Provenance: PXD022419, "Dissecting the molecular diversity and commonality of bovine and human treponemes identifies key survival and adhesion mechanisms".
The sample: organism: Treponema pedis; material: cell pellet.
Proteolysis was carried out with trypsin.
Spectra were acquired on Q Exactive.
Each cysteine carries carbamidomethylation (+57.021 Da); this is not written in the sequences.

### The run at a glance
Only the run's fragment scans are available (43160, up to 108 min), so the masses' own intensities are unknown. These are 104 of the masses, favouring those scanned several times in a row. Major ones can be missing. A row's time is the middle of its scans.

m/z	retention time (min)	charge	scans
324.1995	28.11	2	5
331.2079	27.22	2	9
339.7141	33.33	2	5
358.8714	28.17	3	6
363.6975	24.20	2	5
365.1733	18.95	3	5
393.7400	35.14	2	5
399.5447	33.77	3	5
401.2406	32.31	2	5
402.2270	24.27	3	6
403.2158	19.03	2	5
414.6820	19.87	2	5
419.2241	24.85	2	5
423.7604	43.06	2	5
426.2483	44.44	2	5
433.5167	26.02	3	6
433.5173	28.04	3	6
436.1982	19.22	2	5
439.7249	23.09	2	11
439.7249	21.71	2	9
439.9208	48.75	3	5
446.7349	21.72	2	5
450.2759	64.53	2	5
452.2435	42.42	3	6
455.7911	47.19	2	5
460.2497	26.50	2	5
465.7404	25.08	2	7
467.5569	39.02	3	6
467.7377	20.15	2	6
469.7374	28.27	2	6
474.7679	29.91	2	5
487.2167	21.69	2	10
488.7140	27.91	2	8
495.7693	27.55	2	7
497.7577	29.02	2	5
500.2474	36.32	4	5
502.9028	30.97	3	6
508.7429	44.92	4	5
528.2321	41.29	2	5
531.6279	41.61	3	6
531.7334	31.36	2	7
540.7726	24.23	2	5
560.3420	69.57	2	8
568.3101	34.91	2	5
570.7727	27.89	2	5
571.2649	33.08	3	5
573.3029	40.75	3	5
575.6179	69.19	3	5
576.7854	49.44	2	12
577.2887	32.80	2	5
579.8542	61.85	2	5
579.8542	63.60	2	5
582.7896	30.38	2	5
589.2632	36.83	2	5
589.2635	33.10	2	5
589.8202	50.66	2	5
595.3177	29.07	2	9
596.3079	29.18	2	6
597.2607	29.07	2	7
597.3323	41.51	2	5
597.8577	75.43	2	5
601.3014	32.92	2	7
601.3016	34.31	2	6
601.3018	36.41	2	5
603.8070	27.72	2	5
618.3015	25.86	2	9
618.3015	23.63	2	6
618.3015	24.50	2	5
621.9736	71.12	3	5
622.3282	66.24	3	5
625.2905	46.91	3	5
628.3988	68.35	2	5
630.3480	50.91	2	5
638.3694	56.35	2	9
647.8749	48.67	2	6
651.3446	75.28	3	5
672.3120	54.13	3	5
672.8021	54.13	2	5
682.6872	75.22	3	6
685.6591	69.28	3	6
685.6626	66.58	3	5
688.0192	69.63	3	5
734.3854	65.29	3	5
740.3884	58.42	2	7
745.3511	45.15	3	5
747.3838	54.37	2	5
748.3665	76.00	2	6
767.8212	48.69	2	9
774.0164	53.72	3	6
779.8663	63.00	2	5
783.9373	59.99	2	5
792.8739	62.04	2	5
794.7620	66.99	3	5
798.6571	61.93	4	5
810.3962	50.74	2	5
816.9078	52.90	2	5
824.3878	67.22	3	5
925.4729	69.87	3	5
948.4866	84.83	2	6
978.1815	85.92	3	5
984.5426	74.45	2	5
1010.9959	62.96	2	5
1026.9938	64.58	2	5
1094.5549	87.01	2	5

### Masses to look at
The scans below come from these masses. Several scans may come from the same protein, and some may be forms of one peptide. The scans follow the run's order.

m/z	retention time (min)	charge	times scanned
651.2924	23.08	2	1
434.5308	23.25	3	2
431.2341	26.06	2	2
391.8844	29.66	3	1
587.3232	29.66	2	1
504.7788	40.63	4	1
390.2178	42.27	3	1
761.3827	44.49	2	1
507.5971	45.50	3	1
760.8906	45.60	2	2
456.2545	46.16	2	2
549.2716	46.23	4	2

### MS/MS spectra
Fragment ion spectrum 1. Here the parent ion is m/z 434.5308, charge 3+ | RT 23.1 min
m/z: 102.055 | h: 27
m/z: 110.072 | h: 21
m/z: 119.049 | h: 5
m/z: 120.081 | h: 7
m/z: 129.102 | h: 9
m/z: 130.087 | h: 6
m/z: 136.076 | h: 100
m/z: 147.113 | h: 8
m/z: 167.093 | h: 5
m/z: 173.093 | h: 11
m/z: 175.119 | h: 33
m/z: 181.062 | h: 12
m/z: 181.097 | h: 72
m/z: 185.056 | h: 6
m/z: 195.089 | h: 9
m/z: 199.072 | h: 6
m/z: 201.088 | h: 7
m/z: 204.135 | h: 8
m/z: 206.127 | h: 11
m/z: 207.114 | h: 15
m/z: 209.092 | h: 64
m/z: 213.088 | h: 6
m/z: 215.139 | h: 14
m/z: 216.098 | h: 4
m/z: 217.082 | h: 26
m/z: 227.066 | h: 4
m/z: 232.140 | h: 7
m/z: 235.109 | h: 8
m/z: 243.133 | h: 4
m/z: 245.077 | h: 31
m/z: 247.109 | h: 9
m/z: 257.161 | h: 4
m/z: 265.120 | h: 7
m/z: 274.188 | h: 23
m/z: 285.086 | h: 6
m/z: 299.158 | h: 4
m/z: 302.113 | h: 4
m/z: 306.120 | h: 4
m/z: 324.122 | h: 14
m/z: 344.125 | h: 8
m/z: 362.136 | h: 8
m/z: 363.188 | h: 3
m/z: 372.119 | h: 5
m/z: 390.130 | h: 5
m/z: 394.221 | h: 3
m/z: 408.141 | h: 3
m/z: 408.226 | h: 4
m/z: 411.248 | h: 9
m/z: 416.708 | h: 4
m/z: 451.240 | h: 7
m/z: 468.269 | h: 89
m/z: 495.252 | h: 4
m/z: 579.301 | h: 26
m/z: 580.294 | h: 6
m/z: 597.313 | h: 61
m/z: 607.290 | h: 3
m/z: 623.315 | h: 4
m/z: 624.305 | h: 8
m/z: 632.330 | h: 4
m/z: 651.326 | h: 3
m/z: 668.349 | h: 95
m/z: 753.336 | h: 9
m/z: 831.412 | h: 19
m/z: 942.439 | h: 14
Proposed peptide: EPDEYAEGHVR (very high)
Protein: Rhodanese-like protein (TPE_1762, S6A497, Treponema pedis)
Ion assignments:
102.055: a1
110.072: immonium H
136.076: immonium Y
167.093: int GH-28
173.093: int AE-28
175.119: y1
195.089: int GH
201.088: int AE
206.127: y3^2
207.114: int YA-28
209.092: b2-18
213.088: int PD
217.082: int DE-28
227.066: int DE-18
235.109: int YA
245.077: int DE
257.161: y2-17
274.188: y2
299.158: y5^2
324.122: b3-18
390.130: int DEY-18
394.221: y3-17
408.141: int DEY
411.248: y3
451.240: y4-17
468.269: y4
579.301: y5-18
597.313: y5
651.326: y6-17
668.349: y6
831.412: y7
942.439: y8-18

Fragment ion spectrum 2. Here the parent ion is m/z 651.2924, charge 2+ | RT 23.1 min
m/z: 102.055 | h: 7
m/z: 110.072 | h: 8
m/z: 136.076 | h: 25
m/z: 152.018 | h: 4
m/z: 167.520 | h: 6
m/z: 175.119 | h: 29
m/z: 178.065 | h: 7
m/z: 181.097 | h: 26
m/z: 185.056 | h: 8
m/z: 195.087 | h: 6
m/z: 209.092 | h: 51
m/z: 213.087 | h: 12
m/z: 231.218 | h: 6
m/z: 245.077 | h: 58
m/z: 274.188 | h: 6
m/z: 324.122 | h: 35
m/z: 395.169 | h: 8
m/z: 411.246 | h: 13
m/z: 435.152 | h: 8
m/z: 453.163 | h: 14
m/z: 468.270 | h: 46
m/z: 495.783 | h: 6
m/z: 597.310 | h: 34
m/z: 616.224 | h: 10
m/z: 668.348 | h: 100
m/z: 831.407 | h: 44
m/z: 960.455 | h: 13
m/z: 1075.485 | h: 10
Same neutral mass as scan 1, at another charge and at about the same time. Shared peaks include scan 1's y1, y2, y3, y4, y5, y6 and y7.
Proposed peptide: EPDEYAEGHVR (very high)
Protein: Rhodanese-like protein (TPE_1762, S6A497, Treponema pedis)
Ion assignments:
102.055: a1
110.072: immonium H
136.076: immonium Y
175.119: y1
195.087: int GH
209.092: b2-18
213.087: int PD
245.077: int DE
274.188: y2
324.122: b3-18
395.169: int AEGH
411.246: y3
453.163: b4-18
468.270: y4
597.310: y5
616.224: b5-18
668.348: y6
831.407: y7
960.455: y8
1075.485: y9

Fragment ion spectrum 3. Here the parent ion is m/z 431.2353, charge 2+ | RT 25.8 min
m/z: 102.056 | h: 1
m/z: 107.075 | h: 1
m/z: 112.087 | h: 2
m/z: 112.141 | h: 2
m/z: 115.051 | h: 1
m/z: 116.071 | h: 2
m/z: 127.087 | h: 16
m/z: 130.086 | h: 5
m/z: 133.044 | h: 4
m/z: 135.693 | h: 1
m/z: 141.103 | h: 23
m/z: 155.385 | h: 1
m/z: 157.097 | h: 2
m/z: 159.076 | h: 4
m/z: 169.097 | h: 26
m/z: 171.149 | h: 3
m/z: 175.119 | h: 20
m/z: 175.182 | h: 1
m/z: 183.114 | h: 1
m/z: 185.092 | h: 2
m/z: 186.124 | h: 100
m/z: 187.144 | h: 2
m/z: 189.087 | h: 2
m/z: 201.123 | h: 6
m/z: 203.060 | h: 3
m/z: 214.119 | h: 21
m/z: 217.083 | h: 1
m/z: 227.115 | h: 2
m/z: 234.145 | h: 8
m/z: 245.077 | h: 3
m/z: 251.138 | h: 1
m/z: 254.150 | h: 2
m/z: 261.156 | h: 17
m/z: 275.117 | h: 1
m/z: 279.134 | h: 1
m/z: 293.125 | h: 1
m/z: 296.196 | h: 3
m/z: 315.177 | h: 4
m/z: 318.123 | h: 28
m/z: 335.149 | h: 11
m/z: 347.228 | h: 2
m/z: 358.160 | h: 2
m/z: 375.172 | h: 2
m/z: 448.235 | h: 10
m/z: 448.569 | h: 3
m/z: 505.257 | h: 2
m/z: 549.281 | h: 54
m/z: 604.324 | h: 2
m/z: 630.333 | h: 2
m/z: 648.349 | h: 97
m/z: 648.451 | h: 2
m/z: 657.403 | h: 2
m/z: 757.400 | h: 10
Proposed peptide: NVVTICR (very high)
Protein: Rhodanese-like protein (TPE_1762, S6A497, Treponema pedis)
Ion assignments:
112.087: immonium R-17
133.044: immonium C(cam)
175.119: y1
183.114: int VT-18
186.124: a2
201.123: int VT
214.119: b2
318.123: y2-17
335.149: y2
375.172: int TIC
448.235: y3
549.281: y4
630.333: y5-18
648.349: y5

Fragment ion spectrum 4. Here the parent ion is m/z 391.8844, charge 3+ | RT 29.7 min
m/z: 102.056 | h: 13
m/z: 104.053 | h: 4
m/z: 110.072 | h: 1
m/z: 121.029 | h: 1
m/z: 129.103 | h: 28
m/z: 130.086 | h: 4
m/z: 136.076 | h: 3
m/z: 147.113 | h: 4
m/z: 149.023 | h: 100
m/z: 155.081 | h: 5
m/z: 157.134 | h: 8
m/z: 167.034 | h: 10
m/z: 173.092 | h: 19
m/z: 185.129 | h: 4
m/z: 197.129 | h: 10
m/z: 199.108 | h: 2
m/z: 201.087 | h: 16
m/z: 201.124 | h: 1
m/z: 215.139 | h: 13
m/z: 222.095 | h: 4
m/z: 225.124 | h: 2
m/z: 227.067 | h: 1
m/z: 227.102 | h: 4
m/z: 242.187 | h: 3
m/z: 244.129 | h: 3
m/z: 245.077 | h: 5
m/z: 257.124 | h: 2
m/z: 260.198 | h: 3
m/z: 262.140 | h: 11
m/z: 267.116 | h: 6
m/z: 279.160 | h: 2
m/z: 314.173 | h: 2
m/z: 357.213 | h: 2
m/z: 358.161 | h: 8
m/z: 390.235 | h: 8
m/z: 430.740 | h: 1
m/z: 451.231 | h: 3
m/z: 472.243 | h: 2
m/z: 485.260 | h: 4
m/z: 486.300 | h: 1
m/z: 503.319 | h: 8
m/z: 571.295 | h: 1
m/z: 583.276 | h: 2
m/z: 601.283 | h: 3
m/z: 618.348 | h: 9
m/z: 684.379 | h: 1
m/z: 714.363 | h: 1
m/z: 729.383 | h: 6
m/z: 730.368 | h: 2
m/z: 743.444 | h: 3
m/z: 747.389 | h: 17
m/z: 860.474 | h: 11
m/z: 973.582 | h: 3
Proposed peptide: IAEIEDLKDK (very high)
Protein: Rhodanese-like protein (TPE_1762, S6A497, Treponema pedis)
Ion assignments:
102.056: immonium E
129.103: y1-18
130.086: y1-17
147.113: y1
157.134: a2
185.129: b2
244.129: y2-18
262.140: y2
314.173: b3
357.213: int DLK
358.161: int IED
390.235: y3
430.740: y7^2
472.243: int DLKD
503.319: y4
618.348: y5
729.383: y6-18
730.368: y6-17
747.389: y6
860.474: y7

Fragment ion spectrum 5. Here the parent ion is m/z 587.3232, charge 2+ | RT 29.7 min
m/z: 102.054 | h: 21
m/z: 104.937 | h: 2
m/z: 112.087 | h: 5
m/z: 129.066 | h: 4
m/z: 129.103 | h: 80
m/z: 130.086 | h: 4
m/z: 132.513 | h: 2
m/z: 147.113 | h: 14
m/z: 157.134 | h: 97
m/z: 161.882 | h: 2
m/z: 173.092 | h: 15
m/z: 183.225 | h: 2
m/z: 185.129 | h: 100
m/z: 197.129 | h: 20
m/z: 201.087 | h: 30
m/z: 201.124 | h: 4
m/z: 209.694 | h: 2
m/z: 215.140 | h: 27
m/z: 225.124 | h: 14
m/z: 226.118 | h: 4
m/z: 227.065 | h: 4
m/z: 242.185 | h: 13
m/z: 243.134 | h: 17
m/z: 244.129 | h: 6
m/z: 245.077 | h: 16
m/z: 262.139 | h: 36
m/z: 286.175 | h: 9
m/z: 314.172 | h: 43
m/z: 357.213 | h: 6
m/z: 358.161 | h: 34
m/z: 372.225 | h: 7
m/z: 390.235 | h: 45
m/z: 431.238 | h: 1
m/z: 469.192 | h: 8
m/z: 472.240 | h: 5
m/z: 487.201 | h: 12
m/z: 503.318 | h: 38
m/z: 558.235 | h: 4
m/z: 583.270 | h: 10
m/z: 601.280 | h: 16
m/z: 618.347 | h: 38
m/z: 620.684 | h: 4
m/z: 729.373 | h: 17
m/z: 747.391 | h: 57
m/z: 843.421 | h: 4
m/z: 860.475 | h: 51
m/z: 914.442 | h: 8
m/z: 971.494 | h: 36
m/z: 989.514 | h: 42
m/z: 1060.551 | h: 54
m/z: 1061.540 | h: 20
Same neutral mass as scan 4, at another charge and at about the same time. Shared peaks include that scan's b3, y1, y2, y3, y4, y5, y6 and y7.
Proposed peptide: IAEIEDLKDK (very high)
Protein: Rhodanese-like protein (TPE_1762, S6A497, Treponema pedis)
Ion assignments:
102.054: immonium E
129.103: y1-18
130.086: y1-17
147.113: y1
157.134: a2
173.092: int AE-28
185.129: b2
201.087: int AE
215.140: int EI-28
225.124: int EI-18
227.065: int ED-18
242.185: int LK
243.134: int EI
244.129: y2-18
245.077: int ED
262.139: y2
286.175: a3
314.172: b3
357.213: int DLK
358.161: int IED
372.225: y3-18
390.235: y3
472.240: int DLKD
487.201: int EIED
503.318: y4
618.347: y5
729.373: y6-18
747.391: y6
860.475: y7
989.514: y8
1060.551: y9

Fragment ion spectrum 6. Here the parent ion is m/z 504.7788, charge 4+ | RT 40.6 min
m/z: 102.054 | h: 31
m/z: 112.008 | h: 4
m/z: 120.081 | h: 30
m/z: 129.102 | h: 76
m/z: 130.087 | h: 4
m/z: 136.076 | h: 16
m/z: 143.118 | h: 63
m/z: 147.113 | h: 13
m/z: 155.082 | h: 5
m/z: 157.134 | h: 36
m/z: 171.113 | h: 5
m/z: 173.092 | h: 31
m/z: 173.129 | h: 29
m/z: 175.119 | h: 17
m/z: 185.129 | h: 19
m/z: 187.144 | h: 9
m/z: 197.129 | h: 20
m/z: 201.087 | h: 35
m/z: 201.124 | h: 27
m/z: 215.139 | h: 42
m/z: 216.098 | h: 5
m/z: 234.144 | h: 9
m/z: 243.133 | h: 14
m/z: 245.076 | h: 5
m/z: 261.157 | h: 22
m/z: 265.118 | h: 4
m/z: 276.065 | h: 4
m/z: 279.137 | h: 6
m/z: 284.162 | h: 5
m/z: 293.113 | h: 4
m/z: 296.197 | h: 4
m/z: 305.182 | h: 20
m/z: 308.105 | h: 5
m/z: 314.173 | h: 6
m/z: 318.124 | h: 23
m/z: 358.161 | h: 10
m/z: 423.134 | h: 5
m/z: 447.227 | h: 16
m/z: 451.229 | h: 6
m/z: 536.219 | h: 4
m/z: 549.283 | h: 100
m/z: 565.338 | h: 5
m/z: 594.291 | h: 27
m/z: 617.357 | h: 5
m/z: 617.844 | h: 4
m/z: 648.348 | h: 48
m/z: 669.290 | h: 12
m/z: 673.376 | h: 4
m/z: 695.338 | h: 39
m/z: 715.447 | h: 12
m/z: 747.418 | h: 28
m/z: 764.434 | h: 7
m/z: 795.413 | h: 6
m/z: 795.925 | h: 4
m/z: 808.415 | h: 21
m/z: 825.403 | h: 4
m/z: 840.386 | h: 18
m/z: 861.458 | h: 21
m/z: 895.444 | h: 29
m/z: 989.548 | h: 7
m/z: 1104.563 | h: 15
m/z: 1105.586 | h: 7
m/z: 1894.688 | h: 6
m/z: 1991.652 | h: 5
Against scan 5, this peptide measures about 842.45 Da heavier. The peaks in common include that scan's b2 and b3. Shifted by that mass: scan 5's y1 to 989.548 (y8 here).
Proposed peptide: IAEIEDLKDKNVVTICR (very high)
Protein: Rhodanese-like protein (TPE_1762, S6A497, Treponema pedis)
Ion assignments:
102.054: immonium E
157.134: a2
175.119: y1
185.129: b2
314.173: b3
318.124: y2-17
358.161: int IED
549.283: y4
648.348: y5
673.376: y11^2
747.418: y6
795.413: y13^2
861.458: y7
989.548: y8
1104.563: y9
Likely also present: LSLTFGENK/2 at m/z 504.77, with y1 147.113, b2 201.124, y2 261.157, y5 594.291, y6 695.338, y7 808.415, y8 895.444

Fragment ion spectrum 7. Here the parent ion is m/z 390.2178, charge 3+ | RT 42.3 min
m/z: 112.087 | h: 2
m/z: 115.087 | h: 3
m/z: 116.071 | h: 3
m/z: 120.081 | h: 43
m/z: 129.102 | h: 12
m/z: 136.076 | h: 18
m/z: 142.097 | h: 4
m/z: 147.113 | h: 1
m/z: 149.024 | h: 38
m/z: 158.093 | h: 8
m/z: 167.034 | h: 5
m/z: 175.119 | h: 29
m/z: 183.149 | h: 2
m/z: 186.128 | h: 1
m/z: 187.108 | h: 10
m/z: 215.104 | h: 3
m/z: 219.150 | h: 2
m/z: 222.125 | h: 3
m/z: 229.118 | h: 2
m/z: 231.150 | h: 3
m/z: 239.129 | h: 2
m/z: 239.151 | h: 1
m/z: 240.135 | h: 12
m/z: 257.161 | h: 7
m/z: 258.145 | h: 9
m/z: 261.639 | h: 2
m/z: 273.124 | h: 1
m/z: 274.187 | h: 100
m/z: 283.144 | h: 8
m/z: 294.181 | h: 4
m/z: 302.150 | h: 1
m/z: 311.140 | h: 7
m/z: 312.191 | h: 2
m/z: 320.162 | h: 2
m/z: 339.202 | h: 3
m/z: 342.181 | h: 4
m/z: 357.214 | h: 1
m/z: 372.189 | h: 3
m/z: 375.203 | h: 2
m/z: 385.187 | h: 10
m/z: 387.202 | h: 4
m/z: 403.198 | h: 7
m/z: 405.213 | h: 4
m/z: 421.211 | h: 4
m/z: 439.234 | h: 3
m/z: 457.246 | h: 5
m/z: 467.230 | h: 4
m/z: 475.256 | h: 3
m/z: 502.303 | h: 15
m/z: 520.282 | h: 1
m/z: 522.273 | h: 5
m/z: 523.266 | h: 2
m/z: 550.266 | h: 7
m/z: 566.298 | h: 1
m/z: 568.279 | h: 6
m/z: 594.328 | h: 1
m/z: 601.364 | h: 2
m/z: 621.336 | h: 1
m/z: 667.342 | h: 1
Proposed peptide: EKYFVIDVR (very high)
Protein: Rhodanese-like protein (TPE_1762, S6A497, Treponema pedis)
Ion assignments:
112.087: immonium R-17
120.081: immonium F
136.076: immonium Y
158.093: y1-17
175.119: y1
187.108: int DV-28
215.104: int DV
229.118: int ID
240.135: b2-18
257.161: y2-17
258.145: b2
274.187: y2
283.144: int YF-28
311.140: int YF
372.189: y3-17
403.198: b3-18
421.211: b3
439.234: b7-18^2
475.256: int FVID
502.303: y4
550.266: b4-18
568.279: b4
601.364: y5
667.342: b5

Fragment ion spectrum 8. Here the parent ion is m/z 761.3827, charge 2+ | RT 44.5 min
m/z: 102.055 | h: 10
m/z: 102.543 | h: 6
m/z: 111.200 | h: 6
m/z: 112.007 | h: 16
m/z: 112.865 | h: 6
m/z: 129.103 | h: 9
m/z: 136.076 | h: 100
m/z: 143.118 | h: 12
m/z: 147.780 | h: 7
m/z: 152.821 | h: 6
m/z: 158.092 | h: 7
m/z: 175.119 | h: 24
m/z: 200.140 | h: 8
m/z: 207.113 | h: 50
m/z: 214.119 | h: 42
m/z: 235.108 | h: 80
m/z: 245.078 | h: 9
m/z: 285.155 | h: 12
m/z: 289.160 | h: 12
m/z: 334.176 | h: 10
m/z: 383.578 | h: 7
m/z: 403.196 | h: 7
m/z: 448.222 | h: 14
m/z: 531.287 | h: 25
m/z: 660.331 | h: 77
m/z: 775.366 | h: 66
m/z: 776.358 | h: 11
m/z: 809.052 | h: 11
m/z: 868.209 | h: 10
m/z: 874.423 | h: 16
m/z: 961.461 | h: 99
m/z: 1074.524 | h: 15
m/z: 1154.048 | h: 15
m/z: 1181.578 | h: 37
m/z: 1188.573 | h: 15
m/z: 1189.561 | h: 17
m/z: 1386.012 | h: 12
Proposed peptide: YAVNISVN(+0.98)EIENR (very high)
Protein: Rhodanese-like protein (TPE_1762, S6A497, Treponema pedis)
Ion assignments:
102.055: immonium E
136.076: immonium Y
158.092: y1-17
175.119: y1
207.113: a2
214.119: int VN
235.108: b2
245.078: int N(+0.98)E
285.155: int AVN
289.160: y2
334.176: b3
448.222: b4
531.287: y4
660.331: y5
775.366: y6
874.423: y7
961.461: y8
1074.524: y9
1188.573: y10

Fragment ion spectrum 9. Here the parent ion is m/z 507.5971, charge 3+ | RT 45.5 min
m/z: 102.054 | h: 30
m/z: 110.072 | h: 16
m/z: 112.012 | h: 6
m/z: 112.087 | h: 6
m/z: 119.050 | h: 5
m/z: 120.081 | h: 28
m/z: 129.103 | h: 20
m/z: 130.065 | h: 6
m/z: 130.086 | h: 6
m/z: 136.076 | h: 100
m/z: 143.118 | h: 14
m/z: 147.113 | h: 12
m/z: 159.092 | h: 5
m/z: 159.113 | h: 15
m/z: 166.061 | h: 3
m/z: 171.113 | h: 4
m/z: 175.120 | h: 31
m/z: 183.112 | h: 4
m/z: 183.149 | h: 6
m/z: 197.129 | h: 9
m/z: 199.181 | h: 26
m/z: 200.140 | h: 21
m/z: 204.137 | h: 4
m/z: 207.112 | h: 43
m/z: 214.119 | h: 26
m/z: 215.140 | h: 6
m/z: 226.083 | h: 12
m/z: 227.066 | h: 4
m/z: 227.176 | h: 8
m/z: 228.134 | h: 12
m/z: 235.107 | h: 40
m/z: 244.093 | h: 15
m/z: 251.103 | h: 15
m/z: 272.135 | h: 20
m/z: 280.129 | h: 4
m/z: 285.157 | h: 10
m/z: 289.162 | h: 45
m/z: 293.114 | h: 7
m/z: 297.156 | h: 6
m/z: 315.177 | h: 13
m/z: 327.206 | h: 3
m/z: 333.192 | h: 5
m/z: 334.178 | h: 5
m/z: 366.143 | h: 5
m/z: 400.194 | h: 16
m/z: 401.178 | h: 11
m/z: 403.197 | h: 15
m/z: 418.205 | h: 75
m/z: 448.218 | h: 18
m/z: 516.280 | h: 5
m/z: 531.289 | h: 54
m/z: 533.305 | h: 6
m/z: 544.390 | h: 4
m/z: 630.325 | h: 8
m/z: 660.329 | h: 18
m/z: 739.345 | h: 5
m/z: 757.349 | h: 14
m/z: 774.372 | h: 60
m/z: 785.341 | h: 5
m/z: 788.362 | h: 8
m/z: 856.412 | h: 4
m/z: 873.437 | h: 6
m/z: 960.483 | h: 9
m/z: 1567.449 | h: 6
Relative to scan 8, the neutral mass is about 0.98 Da lighter. Recurring here: that scan's b2, b3, b4, y1, y2, y4 and y5. Shifted by that mass: scan 8's y6 to 774.372, y7 to 873.437, y8 to 960.483.
Proposed peptide: YAVNISVNEIENR (very high)
Protein: Rhodanese-like protein (TPE_1762, S6A497, Treponema pedis)
Ion assignments:
102.054: immonium E
112.087: immonium R-17
136.076: immonium Y
143.118: int AV-28
171.113: int AV
175.120: y1
200.140: int NI-28
207.112: a2
214.119: int VN
226.083: int NE-18
228.134: int NI
235.107: b2
244.093: int NE
272.135: y2-17
285.157: int AVN
289.162: y2
334.178: b3
400.194: y3-18
401.178: y3-17
418.205: y3
448.218: b4
531.289: y4
630.325: b6-18
660.329: y5
757.349: y6-17
774.372: y6
856.412: y7-17
873.437: y7
960.483: y8

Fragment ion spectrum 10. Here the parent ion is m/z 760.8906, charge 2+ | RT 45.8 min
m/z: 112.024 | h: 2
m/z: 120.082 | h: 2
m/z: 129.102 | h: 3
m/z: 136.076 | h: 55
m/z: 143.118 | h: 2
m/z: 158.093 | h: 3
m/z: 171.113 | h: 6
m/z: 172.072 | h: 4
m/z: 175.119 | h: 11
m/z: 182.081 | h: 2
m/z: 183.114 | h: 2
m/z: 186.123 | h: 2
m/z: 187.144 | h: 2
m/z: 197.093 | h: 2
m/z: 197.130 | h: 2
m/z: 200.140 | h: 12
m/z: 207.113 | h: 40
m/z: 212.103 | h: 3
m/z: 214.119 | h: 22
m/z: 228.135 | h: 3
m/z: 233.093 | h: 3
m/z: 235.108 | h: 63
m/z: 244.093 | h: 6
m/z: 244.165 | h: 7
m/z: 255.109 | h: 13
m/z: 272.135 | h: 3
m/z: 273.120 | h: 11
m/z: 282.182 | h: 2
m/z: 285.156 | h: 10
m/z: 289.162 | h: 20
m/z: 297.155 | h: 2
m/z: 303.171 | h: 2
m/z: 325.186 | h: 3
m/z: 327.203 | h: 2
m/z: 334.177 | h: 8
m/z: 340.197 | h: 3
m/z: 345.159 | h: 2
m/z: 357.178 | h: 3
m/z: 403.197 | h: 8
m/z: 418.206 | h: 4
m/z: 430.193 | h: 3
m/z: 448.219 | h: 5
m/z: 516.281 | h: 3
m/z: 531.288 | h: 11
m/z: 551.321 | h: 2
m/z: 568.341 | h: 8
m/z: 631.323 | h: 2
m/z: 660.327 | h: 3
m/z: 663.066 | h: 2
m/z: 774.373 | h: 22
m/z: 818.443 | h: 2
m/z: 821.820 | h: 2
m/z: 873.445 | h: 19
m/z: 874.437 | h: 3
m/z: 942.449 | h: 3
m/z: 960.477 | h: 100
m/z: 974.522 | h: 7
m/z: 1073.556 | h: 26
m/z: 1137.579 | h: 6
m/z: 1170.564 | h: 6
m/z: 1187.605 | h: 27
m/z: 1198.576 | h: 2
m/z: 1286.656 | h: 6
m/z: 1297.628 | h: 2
Same neutral mass as scan 9, at another charge and at about the same time. Recurring here: scan 9's y1, y2, y3, y4, y5, y6, y7 and y8.
Proposed peptide: YAVNISVNEIENR (very high)
Protein: Rhodanese-like protein (TPE_1762, S6A497, Treponema pedis)
Ion assignments:
136.076: immonium Y
143.118: int AV-28
158.093: y1-17
171.113: int AV
175.119: y1
186.123: int VN-28
200.140: int NI-28
207.113: a2
214.119: int VN
228.135: int NI
235.108: b2
244.093: int NE
272.135: y2-17
285.156: int AVN
289.162: y2
327.203: int VNI
334.177: b3
357.178: int NEI
418.206: y3
430.193: int SVNE
448.219: b4
531.288: y4
660.327: y5
774.373: y6
873.445: y7
960.477: y8
1073.556: y9
1170.564: y10-17
1187.605: y10
1286.656: y11

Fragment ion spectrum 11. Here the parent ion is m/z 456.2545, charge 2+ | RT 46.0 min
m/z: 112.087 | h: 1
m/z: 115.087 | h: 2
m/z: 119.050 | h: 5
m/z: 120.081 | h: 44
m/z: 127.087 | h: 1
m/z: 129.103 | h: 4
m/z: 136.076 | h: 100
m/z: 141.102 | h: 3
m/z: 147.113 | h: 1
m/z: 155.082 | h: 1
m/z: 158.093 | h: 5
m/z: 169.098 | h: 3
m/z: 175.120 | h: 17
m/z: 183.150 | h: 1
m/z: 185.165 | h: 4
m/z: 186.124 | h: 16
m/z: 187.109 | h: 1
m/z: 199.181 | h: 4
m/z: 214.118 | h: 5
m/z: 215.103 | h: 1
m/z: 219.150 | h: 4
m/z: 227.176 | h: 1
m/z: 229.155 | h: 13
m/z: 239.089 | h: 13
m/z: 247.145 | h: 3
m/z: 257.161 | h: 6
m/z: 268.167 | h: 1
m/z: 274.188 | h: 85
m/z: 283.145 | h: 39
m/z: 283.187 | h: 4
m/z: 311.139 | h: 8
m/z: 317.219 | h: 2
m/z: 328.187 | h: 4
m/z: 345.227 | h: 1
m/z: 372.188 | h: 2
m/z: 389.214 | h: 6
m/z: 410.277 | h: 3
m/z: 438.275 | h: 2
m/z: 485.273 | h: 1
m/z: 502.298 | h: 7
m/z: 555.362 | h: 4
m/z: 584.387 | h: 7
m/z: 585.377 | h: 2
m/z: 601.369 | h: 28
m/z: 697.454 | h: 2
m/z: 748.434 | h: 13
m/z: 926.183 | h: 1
Compared with scan 7, this peptide measures about 257.14 Da lighter. Recurring here: that scan's y1, y2, y4 and y5. Moved by the same mass: scan 7's b4 to 311.139 (b2 here).
Proposed peptide: YFVIDVR (very high)
Protein: Rhodanese-like protein (TPE_1762, S6A497, Treponema pedis)
Ion assignments:
112.087: immonium R-17
120.081: immonium F
136.076: immonium Y
158.093: y1-17
175.120: y1
187.109: int DV-28
215.103: int DV
219.150: int FV-28
247.145: int FV
257.161: y2-17
274.188: y2
283.145: a2
311.139: b2
328.187: int VID
372.188: y3-17
389.214: y3
485.273: y4-17
502.298: y4
601.369: y5
748.434: y6

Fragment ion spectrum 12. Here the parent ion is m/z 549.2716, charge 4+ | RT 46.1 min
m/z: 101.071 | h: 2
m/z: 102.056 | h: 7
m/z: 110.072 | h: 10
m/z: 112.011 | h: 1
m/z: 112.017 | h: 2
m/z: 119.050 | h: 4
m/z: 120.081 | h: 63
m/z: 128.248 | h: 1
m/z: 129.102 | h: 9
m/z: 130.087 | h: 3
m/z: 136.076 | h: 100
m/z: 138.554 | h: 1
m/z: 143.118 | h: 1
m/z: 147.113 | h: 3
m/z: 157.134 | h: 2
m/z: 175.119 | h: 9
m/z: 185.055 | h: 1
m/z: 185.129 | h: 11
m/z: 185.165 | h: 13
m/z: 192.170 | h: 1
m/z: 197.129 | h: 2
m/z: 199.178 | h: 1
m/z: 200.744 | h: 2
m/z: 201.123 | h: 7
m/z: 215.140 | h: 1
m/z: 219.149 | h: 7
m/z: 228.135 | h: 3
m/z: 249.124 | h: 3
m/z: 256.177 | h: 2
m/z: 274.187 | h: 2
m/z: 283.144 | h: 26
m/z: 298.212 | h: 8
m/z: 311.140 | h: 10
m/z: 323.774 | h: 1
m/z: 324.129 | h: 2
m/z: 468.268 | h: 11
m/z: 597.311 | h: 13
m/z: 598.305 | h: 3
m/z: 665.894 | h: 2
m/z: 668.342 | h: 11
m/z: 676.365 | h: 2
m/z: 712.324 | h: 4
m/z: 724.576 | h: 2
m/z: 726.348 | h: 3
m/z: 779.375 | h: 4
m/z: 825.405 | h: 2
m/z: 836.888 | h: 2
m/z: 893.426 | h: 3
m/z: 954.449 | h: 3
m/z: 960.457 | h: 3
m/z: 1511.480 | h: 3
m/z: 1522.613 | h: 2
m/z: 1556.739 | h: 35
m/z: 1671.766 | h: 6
Relative to scan 1, this peptide measures about 892.49 Da heavier. Shared peaks include that scan's y1, y2, y4, y5 and y6.
Proposed peptide: YFVIDVREPDEYAEGHVR (very high)
Protein: Rhodanese-like protein (TPE_1762, S6A497, Treponema pedis)
Ion assignments:
102.056: immonium E
110.072: immonium H
120.081: immonium F
136.076: immonium Y
175.119: y1
256.177: y2-18
274.187: y2
283.144: a2
311.140: b2
324.129: int EGH
468.268: y4
597.311: y5
668.342: y6
960.457: y8
1556.739: y13
1671.766: y14

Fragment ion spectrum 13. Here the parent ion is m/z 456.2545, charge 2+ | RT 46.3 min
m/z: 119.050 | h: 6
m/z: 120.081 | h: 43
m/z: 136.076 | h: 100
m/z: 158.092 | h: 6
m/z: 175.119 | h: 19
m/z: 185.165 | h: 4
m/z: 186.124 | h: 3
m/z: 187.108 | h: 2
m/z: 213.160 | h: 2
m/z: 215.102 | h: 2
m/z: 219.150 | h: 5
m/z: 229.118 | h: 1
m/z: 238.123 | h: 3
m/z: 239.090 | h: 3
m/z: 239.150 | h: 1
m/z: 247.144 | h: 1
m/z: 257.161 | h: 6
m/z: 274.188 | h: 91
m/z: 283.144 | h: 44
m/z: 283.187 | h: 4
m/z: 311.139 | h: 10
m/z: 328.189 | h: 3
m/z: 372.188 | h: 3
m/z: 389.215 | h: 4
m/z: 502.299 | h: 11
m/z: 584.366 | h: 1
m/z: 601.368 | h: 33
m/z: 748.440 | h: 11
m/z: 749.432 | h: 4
The same precursor as scan 11 and at about the same time. Recurring here: that scan's b2, y1, y2, y3, y4, y5 and y6.
Proposed peptide: YFVIDVR (very high)
Protein: Rhodanese-like protein (TPE_1762, S6A497, Treponema pedis)
Ion assignments:
120.081: immonium F
136.076: immonium Y
158.092: y1-17
175.119: y1
185.165: int VI-28
187.108: int DV-28
213.160: int VI
215.102: int DV
219.150: int FV-28
229.118: int ID
247.144: int FV
257.161: y2-17
274.188: y2
283.144: a2
311.139: b2
328.189: int VID
372.188: y3-17
389.215: y3
502.299: y4
601.368: y5
748.440: y6

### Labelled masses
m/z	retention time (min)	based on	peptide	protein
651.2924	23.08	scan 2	EPDEYAEGHVR	Rhodanese-like protein (S6A497)
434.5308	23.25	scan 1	EPDEYAEGHVR	Rhodanese-like protein (S6A497)
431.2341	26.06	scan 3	NVVTICR	Rhodanese-like protein (S6A497)
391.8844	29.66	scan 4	IAEIEDLKDK	Rhodanese-like protein (S6A497)
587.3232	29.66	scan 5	IAEIEDLKDK	Rhodanese-like protein (S6A497)
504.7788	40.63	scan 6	IAEIEDLKDKNVVTICR	Rhodanese-like protein (S6A497)
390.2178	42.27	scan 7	EKYFVIDVR	Rhodanese-like protein (S6A497)
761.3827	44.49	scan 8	YAVNISVN(+0.98)EIENR	Rhodanese-like protein (S6A497)
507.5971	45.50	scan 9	YAVNISVNEIENR	Rhodanese-like protein (S6A497)
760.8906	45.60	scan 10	YAVNISVNEIENR	Rhodanese-like protein (S6A497)
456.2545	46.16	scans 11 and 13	YFVIDVR	Rhodanese-like protein (S6A497)
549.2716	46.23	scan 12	YFVIDVREPDEYAEGHVR	Rhodanese-like protein (S6A497)

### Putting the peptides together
- Scans 1, 2, 3, 4, 5, 6, 7, 8, 9, 10, 11, 12 and 13: 8 peptides of Rhodanese-like protein (TPE_1762, S6A497, Treponema pedis). These scans cover residues 17-66 of its 201 residues.